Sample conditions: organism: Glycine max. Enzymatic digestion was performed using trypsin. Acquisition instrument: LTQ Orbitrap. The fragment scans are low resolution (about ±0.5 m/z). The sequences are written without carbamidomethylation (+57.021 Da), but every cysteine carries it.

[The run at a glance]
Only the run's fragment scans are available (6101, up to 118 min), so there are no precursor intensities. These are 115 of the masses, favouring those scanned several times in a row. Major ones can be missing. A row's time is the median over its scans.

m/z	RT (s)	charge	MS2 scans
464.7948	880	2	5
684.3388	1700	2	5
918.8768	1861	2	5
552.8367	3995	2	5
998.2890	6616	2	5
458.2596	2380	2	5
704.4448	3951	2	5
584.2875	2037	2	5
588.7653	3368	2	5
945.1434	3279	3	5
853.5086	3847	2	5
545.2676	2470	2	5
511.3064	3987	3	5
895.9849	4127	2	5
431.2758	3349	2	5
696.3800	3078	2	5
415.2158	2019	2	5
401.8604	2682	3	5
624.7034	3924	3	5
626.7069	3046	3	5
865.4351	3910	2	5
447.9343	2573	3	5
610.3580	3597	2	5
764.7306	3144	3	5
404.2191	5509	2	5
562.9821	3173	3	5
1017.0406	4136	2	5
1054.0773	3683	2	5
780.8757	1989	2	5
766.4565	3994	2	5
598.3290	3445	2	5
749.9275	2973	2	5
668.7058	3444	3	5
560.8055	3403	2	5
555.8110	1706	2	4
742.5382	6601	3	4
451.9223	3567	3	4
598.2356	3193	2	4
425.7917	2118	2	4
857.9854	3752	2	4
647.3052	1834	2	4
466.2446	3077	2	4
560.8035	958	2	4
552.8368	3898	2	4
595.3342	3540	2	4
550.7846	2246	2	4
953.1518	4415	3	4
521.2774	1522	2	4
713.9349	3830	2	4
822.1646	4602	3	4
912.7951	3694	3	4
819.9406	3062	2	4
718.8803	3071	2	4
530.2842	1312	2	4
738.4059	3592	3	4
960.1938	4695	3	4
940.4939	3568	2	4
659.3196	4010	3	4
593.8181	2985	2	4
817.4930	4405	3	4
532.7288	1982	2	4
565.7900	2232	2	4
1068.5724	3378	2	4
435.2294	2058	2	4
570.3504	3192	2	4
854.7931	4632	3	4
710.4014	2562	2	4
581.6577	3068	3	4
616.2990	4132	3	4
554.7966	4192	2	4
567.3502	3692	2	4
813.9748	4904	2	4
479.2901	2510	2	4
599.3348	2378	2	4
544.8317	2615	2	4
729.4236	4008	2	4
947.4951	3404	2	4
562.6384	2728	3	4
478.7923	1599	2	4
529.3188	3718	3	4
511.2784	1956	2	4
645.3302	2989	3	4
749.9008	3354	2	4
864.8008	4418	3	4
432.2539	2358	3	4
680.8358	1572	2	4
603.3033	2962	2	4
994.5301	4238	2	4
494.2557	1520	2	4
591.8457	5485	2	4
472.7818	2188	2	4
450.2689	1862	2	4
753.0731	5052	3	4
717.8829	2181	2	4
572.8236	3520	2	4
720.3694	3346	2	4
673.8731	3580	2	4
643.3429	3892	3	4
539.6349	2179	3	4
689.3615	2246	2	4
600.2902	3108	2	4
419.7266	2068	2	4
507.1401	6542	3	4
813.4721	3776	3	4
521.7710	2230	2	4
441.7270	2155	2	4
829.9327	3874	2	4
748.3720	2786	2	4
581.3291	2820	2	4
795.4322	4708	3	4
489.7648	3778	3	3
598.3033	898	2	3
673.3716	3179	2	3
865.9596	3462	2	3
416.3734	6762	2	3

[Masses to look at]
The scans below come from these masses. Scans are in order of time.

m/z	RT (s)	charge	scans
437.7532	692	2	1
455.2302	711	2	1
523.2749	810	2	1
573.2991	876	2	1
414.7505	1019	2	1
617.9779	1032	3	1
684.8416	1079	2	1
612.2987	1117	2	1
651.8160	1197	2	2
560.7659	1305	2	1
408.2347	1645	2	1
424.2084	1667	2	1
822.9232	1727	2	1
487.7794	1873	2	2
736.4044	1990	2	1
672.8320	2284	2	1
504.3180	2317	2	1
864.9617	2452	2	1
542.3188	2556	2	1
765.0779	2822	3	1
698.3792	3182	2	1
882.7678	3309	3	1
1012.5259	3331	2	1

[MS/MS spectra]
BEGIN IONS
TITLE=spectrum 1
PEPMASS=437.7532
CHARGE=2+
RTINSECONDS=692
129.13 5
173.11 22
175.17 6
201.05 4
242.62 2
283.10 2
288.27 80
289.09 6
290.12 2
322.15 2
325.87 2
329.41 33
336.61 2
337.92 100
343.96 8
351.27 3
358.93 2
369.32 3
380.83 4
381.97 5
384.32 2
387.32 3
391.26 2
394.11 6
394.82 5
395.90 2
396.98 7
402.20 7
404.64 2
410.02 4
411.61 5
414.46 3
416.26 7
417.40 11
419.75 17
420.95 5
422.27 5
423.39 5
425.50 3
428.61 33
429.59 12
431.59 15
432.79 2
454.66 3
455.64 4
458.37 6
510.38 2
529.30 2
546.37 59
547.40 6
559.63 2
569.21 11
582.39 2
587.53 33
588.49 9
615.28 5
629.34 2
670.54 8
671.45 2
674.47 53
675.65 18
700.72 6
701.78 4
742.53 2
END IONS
Peaks accounted for: 175.17 (y1 +R), 288.27 (y2 +I), 417.40 (y3 +E), 546.37 (y4 +E), 674.47 (y5 +K), 337.92 (y5++), 329.41 (b3 +SIK), 458.37 (b4 +E), 587.53 (b5 +E), 569.21 (b5-H2O), 173.11 (a2), 428.61 (precursor-H2O++), 547.40 (y4 isotope), 588.49 (b5 isotope), 675.65 (y5 isotope)
Best match: SIKEEIR, 0.85

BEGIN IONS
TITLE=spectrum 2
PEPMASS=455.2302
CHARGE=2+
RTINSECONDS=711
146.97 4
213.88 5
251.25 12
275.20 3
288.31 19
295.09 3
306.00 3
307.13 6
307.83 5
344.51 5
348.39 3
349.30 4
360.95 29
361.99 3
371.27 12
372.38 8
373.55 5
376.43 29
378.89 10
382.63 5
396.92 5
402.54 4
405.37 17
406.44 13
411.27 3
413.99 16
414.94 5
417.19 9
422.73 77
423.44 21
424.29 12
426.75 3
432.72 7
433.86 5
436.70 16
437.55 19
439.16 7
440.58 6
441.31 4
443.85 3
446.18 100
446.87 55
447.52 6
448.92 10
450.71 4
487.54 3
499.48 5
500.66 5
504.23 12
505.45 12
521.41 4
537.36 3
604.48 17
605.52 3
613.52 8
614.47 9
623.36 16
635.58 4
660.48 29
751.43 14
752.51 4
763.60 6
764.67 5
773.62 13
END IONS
Peaks accounted for: 275.20 (y2 +QK), 604.48 (y5 +VVM), 751.43 (y6 +M[Oxidation]), 376.43 (y6++), 405.37 (b4), 504.23 (b5 +V), 635.58 (b6 +M), 763.60 (b7 +Q), 288.31 (b3-H2O), 446.18 (precursor-H2O++), 605.52 (y5 isotope), 752.51 (y6 isotope)
Best match: GTM[Oxidation]VVMQK, 0.99

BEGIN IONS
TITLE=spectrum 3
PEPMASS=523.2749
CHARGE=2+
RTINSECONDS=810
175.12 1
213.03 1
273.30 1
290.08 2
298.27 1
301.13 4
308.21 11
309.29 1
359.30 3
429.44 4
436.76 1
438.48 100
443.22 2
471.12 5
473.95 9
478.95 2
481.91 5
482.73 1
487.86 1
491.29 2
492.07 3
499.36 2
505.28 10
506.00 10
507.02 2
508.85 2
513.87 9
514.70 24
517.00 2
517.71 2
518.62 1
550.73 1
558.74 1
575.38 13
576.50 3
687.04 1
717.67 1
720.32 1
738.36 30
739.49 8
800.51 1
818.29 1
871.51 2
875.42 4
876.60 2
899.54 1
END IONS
Peaks accounted for: 359.30 (y3 +LAR), 575.38 (y5 +SE), 738.36 (y6 +Y), 875.42 (y7 +H), 438.48 (y7++), 473.95 (y8++ +A), 308.21 (b3 +VAH), 443.22 (a4), 576.50 (y5 isotope), 739.49 (y6 isotope), 876.60 (y7 isotope)
Best match: VAHYSELAR, 0.99

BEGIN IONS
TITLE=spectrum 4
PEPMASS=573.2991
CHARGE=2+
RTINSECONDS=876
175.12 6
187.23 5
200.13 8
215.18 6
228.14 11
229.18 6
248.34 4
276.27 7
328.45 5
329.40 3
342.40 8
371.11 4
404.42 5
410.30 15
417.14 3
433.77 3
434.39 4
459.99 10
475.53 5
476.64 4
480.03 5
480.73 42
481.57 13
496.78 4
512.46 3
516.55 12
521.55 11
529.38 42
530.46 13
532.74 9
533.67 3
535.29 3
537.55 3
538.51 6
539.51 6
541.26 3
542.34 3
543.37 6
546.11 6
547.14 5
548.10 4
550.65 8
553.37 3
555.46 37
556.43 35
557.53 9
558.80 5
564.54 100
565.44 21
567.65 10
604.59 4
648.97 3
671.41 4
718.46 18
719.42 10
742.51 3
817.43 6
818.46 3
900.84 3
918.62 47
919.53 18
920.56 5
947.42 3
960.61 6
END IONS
Peaks accounted for: 175.12 (y1 +R), 276.27 (y2 +T), 404.42 (y3 +Q), 475.53 (y4 +A), 718.46 (y6 +NE), 817.43 (y7 +V), 918.62 (y8 +T), 459.99 (y8++), 516.55 (y9++ +I), 228.14 (b2 +NI), 542.34 (b5 +TVN), 671.41 (b6 +E), 742.51 (b7 +A), 410.30 (b4-H2O), 200.13 (a2), 564.54 (precursor-H2O++), 719.42 (y6 isotope), 818.46 (y7 isotope), 919.53 (y8 isotope)
Best match: NITVNEAQTR, 0.99

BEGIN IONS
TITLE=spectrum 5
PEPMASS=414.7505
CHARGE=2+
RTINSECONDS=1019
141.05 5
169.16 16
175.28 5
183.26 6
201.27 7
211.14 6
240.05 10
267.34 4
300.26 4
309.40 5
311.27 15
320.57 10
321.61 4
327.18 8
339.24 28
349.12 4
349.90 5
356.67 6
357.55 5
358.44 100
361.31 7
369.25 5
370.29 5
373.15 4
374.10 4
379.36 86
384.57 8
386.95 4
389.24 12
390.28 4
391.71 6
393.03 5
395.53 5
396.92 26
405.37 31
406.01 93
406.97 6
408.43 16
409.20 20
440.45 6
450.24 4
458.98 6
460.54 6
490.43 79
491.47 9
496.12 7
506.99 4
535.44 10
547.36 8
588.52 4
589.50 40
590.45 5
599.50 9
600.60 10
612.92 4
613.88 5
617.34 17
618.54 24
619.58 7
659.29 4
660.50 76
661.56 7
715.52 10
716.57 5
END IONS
Peaks accounted for: 175.28 (y1 +R), 389.24 (y3 +TI), 490.43 (y4 +T), 589.50 (y5 +V), 660.50 (y6 +A), 379.36 (y7++ +P), 169.16 (b2 +AP), 240.05 (b3 +A), 339.24 (b4 +V), 440.45 (b5 +T), 311.27 (a4), 406.01 (precursor-H2O++), 390.28 (y3 isotope), 491.47 (y4 isotope), 590.45 (y5 isotope), 661.56 (y6 isotope)
Best match: APAVTTIR, 0.99

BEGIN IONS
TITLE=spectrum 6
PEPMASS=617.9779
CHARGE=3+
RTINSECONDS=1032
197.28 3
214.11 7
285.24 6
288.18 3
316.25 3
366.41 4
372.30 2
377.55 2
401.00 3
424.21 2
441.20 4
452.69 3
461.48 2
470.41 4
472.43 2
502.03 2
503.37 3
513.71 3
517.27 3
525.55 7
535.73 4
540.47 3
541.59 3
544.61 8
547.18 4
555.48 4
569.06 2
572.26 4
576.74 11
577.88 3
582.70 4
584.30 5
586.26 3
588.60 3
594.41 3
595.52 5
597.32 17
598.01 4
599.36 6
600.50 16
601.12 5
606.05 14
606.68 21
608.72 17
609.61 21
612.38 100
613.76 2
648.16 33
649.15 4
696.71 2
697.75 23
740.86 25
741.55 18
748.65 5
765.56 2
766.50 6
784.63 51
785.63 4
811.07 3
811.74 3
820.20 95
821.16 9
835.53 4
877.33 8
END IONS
Peaks accounted for: 597.32 (y11++), 648.16 (y12++ +T), 697.75 (y13++ +V), 740.86 (y14++ +S), 784.63 (y15++ +S), 820.20 (y16++ +A), 214.11 (b2 +VN), 285.24 (b3 +A), 372.30 (b4 +S), 544.61 (b11++), 612.38 (precursor-H2O+++)
Best match: VNASSVTGSQRPSYPSSK, 0.99

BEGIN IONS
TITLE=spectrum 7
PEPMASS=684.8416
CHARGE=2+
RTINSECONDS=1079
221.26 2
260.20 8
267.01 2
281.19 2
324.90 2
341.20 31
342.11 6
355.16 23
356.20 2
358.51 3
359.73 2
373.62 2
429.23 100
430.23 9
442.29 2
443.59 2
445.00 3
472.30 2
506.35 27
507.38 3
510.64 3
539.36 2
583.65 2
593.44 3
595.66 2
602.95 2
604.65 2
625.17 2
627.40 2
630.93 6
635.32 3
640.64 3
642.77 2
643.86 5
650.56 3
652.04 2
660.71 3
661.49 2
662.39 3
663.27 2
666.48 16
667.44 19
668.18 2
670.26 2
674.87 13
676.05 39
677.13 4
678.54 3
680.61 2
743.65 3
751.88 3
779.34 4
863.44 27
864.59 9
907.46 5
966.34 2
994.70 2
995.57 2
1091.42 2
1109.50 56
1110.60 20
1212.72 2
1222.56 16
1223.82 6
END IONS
Peaks accounted for: 260.20 (y2 +IK), 863.44 (y8), 506.35 (b4), 593.44 (b5 +S), 779.34 (b7 +SV), 907.46 (b8 +Q), 1109.50 (b10 +SD), 1222.56 (b11 +I), 662.39 (b6-H2O), 676.05 (precursor-H2O++), 507.38 (b4 isotope), 864.59 (y8 isotope), 1110.60 (b10 isotope)
Best match: RFSDSSVQSDIK, 0.99

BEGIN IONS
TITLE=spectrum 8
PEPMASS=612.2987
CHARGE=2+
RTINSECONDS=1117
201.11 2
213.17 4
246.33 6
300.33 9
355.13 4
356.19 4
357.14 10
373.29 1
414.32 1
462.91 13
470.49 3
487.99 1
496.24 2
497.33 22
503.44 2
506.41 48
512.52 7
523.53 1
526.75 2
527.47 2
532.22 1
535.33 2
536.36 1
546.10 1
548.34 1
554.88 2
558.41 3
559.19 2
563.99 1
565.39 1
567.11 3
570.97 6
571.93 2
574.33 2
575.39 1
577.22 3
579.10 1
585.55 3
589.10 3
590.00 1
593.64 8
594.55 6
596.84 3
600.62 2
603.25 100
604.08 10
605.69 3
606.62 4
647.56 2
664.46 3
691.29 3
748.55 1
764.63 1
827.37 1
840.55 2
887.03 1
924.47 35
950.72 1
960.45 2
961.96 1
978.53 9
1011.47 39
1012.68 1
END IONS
Peaks accounted for: 246.33 (y2 +AR), 577.22 (y5 +SED), 664.46 (y6 +S), 924.47 (y8 +PY), 462.91 (y8++), 1011.47 (y9 +S), 506.41 (y9++), 213.17 (b2 +VL), 300.33 (b3 +S), 978.53 (b9), 497.33 (y9-H2O++), 603.25 (precursor-H2O++)
Best match: VLSPYSSEDAR, 0.99

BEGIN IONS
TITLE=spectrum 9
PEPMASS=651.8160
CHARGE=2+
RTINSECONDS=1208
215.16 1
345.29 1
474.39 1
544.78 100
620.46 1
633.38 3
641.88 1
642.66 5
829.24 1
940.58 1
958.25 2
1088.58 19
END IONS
Peaks accounted for: 345.29 (y3 +PTK), 474.39 (y4 +E), 1088.58 (y9), 544.78 (y9++), 215.16 (b2 +TI), 642.66 (precursor-H2O++)
Best match: TIPEECVEPTK, 0.90

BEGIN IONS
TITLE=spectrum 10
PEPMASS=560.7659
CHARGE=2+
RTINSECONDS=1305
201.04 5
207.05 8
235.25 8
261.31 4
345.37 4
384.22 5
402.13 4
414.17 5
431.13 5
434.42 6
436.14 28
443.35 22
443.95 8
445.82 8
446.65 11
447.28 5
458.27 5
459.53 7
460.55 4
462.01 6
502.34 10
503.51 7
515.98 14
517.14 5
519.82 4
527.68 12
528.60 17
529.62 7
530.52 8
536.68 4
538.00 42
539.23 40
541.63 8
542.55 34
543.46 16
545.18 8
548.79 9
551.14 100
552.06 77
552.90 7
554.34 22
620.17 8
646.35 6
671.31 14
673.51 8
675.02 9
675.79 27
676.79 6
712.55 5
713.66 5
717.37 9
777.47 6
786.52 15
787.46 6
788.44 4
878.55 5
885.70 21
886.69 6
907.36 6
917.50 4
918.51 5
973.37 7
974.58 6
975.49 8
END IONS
Peaks accounted for: 261.31 (y2 +NK), 447.28 (y3 +W), 671.31 (y5 +SH), 786.52 (y6 +D), 885.70 (y7 +V), 443.35 (y7++), 235.25 (b2 +SF), 673.51 (b6), 207.05 (a2), 551.14 (precursor-H2O++), 787.46 (y6 isotope), 886.69 (y7 isotope)
Best match: SFVDSHWNK isolated at M+1, 0.99

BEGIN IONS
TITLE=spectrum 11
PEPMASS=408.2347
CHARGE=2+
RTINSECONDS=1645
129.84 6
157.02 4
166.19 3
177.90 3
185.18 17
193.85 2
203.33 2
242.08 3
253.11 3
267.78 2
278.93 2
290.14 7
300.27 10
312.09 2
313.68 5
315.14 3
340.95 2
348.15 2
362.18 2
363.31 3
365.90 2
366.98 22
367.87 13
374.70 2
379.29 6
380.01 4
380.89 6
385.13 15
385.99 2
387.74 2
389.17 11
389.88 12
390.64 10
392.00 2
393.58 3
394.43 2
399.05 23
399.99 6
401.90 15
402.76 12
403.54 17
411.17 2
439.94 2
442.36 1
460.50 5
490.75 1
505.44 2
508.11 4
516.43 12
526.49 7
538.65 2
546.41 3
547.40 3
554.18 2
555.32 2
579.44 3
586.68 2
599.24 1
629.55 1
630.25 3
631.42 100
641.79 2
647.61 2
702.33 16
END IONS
Peaks accounted for: 290.14 (y2 +DR), 403.54 (y3 +L), 516.43 (y4 +I), 631.42 (y5 +D), 702.33 (y6 +A), 185.18 (b2 +IA), 300.27 (b3 +D), 526.49 (b5 +IL), 399.05 (precursor-H2O++)
Best match: IADILDR, 0.50; alternatively IADIIDR, 0.50
These differ only by I and L, which have the same mass.

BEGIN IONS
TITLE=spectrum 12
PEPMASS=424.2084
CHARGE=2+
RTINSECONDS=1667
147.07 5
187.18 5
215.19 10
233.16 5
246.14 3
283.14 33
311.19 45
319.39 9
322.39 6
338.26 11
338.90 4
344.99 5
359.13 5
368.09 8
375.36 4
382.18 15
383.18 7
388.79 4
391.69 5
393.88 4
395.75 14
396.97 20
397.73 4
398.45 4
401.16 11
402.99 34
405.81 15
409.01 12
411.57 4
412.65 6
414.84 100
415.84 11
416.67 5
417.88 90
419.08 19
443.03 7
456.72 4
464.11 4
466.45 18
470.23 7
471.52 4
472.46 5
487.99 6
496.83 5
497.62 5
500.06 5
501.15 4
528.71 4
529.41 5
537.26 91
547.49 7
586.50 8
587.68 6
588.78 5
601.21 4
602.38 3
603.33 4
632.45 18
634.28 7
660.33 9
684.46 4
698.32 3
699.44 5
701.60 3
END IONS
Peaks accounted for: 319.39 (y3 +GSR), 466.45 (y4 +F), 537.26 (y5 +A), 684.46 (y6 +F), 311.19 (b2 +YF), 382.18 (b3 +A), 529.41 (b4 +F), 586.50 (b5 +G), 283.14 (a2), 414.84 (precursor-H2O++)
Best match: YFAFGSR, 0.95

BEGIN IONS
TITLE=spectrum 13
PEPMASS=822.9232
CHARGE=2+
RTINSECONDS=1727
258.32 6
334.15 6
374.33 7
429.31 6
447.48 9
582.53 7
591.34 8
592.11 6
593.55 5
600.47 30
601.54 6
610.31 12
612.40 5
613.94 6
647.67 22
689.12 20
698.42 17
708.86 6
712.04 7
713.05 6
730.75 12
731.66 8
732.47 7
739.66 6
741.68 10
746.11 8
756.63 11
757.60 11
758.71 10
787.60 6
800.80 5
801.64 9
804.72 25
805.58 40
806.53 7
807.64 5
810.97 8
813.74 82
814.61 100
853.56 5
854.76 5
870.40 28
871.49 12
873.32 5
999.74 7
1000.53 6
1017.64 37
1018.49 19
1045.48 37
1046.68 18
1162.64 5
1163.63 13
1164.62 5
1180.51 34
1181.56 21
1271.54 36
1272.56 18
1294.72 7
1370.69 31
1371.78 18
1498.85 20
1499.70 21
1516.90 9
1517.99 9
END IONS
Peaks accounted for: 374.33 (y3 +VQK), 600.47 (y5 +PE), 756.63 (y6 +R), 870.40 (y7 +N), 1017.64 (y8 +F), 1180.51 (y9 +Y), 647.67 (y10++ +L), 741.68 (y12++ +ST), 1045.48 (b8), 1271.54 (b10 +PE), 1370.69 (b11 +V), 1498.85 (b12 +Q), 853.56 (y7-NH3), 1162.64 (y9-H2O), 1163.63 (y9-NH3), 689.12 (y11-H2O++), 334.15 (b3-H2O), 610.31 (b5-H2O), 813.74 (precursor-H2O++), 601.54 (y5 isotope), 1018.49 (y8 isotope), 1046.68 (b8 isotope), 1164.62 (y9-NH3 isotope), 1181.56 (y9 isotope), 1272.56 (b10 isotope), 1371.78 (b11 isotope), 1499.70 (b12 isotope)
Best match: YSTLYFNRPEVQK, 0.99

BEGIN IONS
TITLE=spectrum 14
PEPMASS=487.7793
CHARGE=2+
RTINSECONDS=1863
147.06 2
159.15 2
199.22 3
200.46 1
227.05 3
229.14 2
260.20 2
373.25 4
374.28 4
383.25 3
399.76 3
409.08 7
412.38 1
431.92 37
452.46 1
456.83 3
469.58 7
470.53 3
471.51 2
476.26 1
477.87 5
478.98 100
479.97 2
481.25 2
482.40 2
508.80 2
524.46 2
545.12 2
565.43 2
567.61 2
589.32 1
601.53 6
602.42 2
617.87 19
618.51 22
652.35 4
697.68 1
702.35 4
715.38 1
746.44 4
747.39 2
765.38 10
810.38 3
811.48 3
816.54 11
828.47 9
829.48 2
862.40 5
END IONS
Peaks accounted for: 147.06 (y1 +K), 373.25 (y3 +LI), 601.53 (y5 +LD), 702.35 (y6 +T), 816.54 (y7 +N), 409.08 (y7++), 374.28 (b4), 828.47 (b8), 810.38 (b8-H2O), 478.98 (precursor-H2O++), 829.48 (b8 isotope)
Best match: GTNTLDLIK, 0.99

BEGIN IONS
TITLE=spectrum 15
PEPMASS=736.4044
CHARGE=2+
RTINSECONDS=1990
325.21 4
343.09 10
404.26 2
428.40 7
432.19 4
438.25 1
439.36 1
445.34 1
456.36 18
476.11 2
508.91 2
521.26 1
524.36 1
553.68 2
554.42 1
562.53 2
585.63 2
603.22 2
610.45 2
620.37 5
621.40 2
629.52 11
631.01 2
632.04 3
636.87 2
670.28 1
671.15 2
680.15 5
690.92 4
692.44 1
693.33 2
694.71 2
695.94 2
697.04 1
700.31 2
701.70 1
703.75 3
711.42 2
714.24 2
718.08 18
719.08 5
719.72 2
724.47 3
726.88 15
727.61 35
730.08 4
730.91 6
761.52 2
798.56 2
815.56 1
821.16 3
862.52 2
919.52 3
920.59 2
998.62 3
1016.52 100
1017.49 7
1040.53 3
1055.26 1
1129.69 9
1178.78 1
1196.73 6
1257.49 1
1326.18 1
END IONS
Peaks accounted for: 432.19 (y4), 862.52 (y8), 919.52 (y9 +G), 1016.52 (y10 +P), 508.91 (y10++), 1129.69 (y11 +L), 629.52 (y12++ +Q), 680.15 (y13++ +T), 343.09 (b3 +LTQ), 456.36 (b4 +L), 610.45 (b6 +PG), 798.56 (b8 +TS), 1040.53 (b10 +IE), 1196.73 (b12 +GV), 998.62 (y10-H2O), 325.21 (b3-H2O), 693.33 (b7-H2O), 428.40 (a4), 727.61 (precursor-H2O++), 1017.49 (y10 isotope)
Best match: LTQLPGTSIEGVEK, 0.99

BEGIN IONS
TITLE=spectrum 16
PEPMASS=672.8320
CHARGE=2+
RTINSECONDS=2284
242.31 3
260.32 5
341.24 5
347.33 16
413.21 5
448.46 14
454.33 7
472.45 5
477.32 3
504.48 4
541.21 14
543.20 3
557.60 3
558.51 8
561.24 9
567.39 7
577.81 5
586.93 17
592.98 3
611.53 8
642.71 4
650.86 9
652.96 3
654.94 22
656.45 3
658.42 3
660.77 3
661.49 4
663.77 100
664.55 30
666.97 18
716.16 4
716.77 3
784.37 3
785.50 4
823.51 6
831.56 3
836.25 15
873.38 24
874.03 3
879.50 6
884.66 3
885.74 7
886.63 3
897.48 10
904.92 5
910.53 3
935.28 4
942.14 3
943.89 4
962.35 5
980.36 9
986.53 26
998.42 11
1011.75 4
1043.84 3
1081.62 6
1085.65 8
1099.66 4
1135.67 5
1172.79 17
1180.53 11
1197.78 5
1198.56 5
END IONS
Peaks accounted for: none
Best match: no confident match

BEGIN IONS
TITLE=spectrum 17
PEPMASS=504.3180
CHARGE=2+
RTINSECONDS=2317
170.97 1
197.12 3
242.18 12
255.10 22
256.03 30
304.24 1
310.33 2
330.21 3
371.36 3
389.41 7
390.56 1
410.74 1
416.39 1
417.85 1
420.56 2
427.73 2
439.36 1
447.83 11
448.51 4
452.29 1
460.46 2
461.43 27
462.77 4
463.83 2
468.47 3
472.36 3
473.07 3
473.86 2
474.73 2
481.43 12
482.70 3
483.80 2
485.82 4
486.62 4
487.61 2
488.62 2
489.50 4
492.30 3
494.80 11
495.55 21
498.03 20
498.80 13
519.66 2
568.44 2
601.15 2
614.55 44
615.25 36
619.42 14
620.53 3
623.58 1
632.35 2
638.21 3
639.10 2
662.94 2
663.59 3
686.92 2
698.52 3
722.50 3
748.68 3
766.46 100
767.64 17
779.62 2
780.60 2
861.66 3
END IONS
Peaks accounted for: 619.42 (y5), 766.46 (y6 +F), 447.83 (y7++ +K), 242.18 (b2 +IK), 389.41 (b3 +F), 698.52 (b6 +PLV), 861.66 (b7 +Y), 371.36 (b3-H2O), 468.47 (b4-H2O), 495.55 (precursor-H2O++), 390.56 (b3 isotope), 620.53 (y5 isotope), 767.64 (y6 isotope)
Best match: IKFPLVYK, 0.99

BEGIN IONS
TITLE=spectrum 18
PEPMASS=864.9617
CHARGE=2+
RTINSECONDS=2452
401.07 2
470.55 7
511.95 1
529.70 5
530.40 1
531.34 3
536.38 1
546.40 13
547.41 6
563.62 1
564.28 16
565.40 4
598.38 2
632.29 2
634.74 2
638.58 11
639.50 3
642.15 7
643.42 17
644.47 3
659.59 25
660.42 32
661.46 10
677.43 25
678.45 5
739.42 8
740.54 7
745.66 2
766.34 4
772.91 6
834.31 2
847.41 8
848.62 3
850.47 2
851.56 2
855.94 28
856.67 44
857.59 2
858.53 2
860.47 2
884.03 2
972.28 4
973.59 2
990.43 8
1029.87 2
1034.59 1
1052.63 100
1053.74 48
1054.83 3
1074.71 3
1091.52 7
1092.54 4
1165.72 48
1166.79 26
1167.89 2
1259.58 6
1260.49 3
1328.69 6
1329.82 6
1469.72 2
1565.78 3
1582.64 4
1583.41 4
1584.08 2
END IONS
Peaks accounted for: 470.55 (y4), 638.58 (y6 +PA), 739.42 (y7 +T), 1052.63 (y10 +PSE), 1165.72 (y11 +L), 564.28 (b5), 677.43 (b6 +L), 990.43 (b9 +PSE), 1091.52 (b10 +T), 1259.58 (b12 +PA), 1469.72 (b14 +PL), 546.40 (b5-H2O), 659.59 (b6-H2O), 660.42 (b6-NH3), 1565.78 (b15-NH3), 855.94 (precursor-H2O++), 565.40 (b5 isotope), 639.50 (y6 isotope), 661.46 (b6-NH3 isotope), 678.45 (b6 isotope), 1053.74 (y10 isotope), 1092.54 (b10 isotope), 1166.79 (y11 isotope), 1260.49 (b12 isotope)
Best match: ANNTYLPSETPAPLLK, 0.99

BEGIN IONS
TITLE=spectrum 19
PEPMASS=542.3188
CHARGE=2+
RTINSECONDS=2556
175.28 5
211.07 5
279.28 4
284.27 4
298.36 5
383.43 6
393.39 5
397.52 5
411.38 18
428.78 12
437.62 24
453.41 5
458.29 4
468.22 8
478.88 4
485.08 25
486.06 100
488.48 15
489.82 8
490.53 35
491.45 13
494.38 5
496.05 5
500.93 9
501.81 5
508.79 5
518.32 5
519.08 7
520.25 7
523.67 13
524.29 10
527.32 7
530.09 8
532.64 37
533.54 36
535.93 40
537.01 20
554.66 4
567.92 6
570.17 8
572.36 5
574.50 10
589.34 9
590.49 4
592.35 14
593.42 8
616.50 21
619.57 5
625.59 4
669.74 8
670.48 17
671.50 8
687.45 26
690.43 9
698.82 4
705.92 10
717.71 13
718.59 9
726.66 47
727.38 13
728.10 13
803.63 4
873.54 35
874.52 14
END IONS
Peaks accounted for: 175.28 (y1 +R), 488.48 (y4 +SII), 616.50 (y5 +Q), 687.45 (y6 +A), 873.54 (y7 +W), 437.62 (y7++), 486.06 (y8++ +P), 211.07 (b2 +LP), 468.22 (b4 +WA), 383.43 (y3-H2O), 670.48 (y6-NH3), 671.50 (y6-NH3 isotope), 874.52 (y7 isotope)
Best match: LPWAQSIIR, 0.99

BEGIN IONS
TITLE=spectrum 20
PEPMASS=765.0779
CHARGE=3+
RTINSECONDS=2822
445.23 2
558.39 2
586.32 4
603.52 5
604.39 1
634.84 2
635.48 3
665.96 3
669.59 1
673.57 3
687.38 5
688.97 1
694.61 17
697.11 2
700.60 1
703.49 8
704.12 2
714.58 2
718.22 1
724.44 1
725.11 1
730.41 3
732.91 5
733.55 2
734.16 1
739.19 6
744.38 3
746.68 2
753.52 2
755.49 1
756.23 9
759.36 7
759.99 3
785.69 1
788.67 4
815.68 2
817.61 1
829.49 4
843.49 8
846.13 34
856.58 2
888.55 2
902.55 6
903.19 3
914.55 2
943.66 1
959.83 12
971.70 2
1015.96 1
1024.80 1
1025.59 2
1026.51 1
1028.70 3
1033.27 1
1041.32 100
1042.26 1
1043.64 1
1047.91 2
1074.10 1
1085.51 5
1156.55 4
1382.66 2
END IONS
Peaks accounted for: 730.41 (y7), 829.49 (y8 +V), 634.84 (y12++), 703.49 (y13++ +H), 739.19 (y14++ +A), 788.67 (y15++ +V), 846.13 (y16++ +D), 902.55 (y17++ +I), 959.83 (y18++ +N), 1041.32 (y19++ +Y), 603.52 (b5), 888.55 (b8 +DVA), 1025.59 (b9 +H), 732.91 (b13++), 694.61 (y19+++ or y13-H2O++), 759.36 (precursor-H2O+++), 604.39 (b5 isotope), 1026.51 (b9 isotope)
Best match: LVYNIDVAHPENVVENAGIVK, 0.99

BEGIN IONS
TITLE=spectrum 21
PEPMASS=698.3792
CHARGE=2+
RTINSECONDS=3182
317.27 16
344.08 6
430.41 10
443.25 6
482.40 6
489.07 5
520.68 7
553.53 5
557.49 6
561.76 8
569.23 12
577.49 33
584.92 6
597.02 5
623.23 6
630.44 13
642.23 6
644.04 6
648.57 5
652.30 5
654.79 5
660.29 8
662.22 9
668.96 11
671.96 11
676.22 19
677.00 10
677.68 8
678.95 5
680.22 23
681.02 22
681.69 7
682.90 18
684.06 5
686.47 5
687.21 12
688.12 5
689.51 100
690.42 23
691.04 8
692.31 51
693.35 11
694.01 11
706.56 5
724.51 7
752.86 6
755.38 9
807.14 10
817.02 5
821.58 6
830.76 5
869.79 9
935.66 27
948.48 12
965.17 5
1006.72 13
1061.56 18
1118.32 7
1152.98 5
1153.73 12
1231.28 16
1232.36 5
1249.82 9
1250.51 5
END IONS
Peaks accounted for: 317.27 (y3 +GLK), 430.41 (y4 +L), 706.56 (y6 +YI), 821.58 (y7 +D), 935.66 (y8 +N), 1006.72 (y9 +A), 1153.73 (y10 +F), 577.49 (y10++), 443.25 (b4-H2O), 557.49 (b5-H2O), 948.48 (b8-H2O), 1061.56 (b9-H2O), 1249.82 (b11 or y11-NH3), 689.51 (precursor-H2O++)
Best match: ELFANDYILGLK, 0.99

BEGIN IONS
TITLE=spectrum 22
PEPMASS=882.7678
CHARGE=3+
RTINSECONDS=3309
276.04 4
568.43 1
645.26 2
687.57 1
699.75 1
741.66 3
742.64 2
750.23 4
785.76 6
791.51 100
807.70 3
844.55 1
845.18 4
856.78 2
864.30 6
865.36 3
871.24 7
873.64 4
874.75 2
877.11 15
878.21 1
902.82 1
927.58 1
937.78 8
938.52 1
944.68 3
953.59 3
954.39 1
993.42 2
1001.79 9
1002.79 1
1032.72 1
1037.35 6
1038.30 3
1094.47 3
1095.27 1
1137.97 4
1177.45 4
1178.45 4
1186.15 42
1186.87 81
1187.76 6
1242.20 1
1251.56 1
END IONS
Peaks accounted for: 750.23 (y14++), 807.70 (y15++ +D), 864.30 (y16++ +L), 937.78 (y17++ +F), 1001.79 (y18++ +Q), 1037.35 (y19++ +A), 1094.47 (y20++ +N), 1186.15 (y22++ +PS), 791.51 (y22+++), 276.04 (b2 +DC), 645.26 (b6), 953.59 (b17++), 877.11 (precursor-H2O+++)
Best match: DCPSNAQFLDTYVHAADGTPLLIK, 0.99

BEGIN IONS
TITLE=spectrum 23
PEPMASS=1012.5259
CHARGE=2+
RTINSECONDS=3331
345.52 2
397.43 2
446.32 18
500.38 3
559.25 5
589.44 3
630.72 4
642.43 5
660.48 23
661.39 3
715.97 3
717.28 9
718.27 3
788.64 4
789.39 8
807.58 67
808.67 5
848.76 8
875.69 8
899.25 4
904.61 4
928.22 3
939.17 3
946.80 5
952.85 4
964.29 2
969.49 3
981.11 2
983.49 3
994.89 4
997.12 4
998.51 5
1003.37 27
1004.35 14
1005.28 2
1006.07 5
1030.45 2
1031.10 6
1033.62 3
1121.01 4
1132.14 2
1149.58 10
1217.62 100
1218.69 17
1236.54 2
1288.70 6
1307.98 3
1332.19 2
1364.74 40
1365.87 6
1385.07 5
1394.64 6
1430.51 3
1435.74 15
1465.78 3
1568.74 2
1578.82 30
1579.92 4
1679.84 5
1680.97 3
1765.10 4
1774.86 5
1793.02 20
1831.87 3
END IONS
Peaks accounted for: 446.32 (y4), 559.25 (y5 +I), 717.28 (y7 +SA), 788.64 (y8 +A), 1033.62 (y11 +SAS), 1217.62 (y13 +PS), 1364.74 (y14 +F), 1435.74 (y15 +A), 848.76 (y17++ +FL), 589.44 (b6), 660.48 (b7 +A), 807.58 (b8 +F), 904.61 (b9 +P), 1149.58 (b12 +SSA), 1236.54 (b13 +S), 1394.64 (b15 +AS), 1465.78 (b16 +A), 1578.82 (b17 +I), 1679.84 (b18 +T), 1793.02 (b19 +L), 642.43 (b7-H2O), 789.39 (b8-H2O), 1774.86 (b19-H2O), 1831.87 (b20-H2O), 875.69 (y9 or y18-NH3++), 1003.37 (precursor-H2O++), 661.39 (b7 isotope), 718.27 (y7 isotope), 808.67 (b8 isotope), 1218.69 (y13 isotope), 1365.87 (y14 isotope), 1579.92 (b17 isotope), 1680.97 (b18 isotope)
Best match: GAEAFLAFPSSASASAITLGR, 0.99

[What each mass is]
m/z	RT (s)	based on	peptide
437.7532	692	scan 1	SIKEEIR
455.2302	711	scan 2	GTM[Oxidation]VVMQK
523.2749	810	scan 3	VAHYSELAR
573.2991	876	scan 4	NITVNEAQTR
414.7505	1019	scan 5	APAVTTIR
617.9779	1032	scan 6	VNASSVTGSQRPSYPSSK
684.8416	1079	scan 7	RFSDSSVQSDIK
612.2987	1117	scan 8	VLSPYSSEDAR
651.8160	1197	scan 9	TIPEECVEPTK
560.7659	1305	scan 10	SFVDSHWNK isolated at M+1
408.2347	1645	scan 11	IADILDR (I or L uncertain)
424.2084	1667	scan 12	YFAFGSR
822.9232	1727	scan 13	YSTLYFNRPEVQK
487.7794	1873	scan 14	GTNTLDLIK
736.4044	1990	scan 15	LTQLPGTSIEGVEK
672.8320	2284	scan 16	no label
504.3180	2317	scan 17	IKFPLVYK
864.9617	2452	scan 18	ANNTYLPSETPAPLLK
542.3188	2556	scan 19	LPWAQSIIR
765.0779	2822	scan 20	LVYNIDVAHPENVVENAGIVK
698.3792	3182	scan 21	ELFANDYILGLK
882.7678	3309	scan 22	DCPSNAQFLDTYVHAADGTPLLIK
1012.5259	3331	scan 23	GAEAFLAFPSSASASAITLGR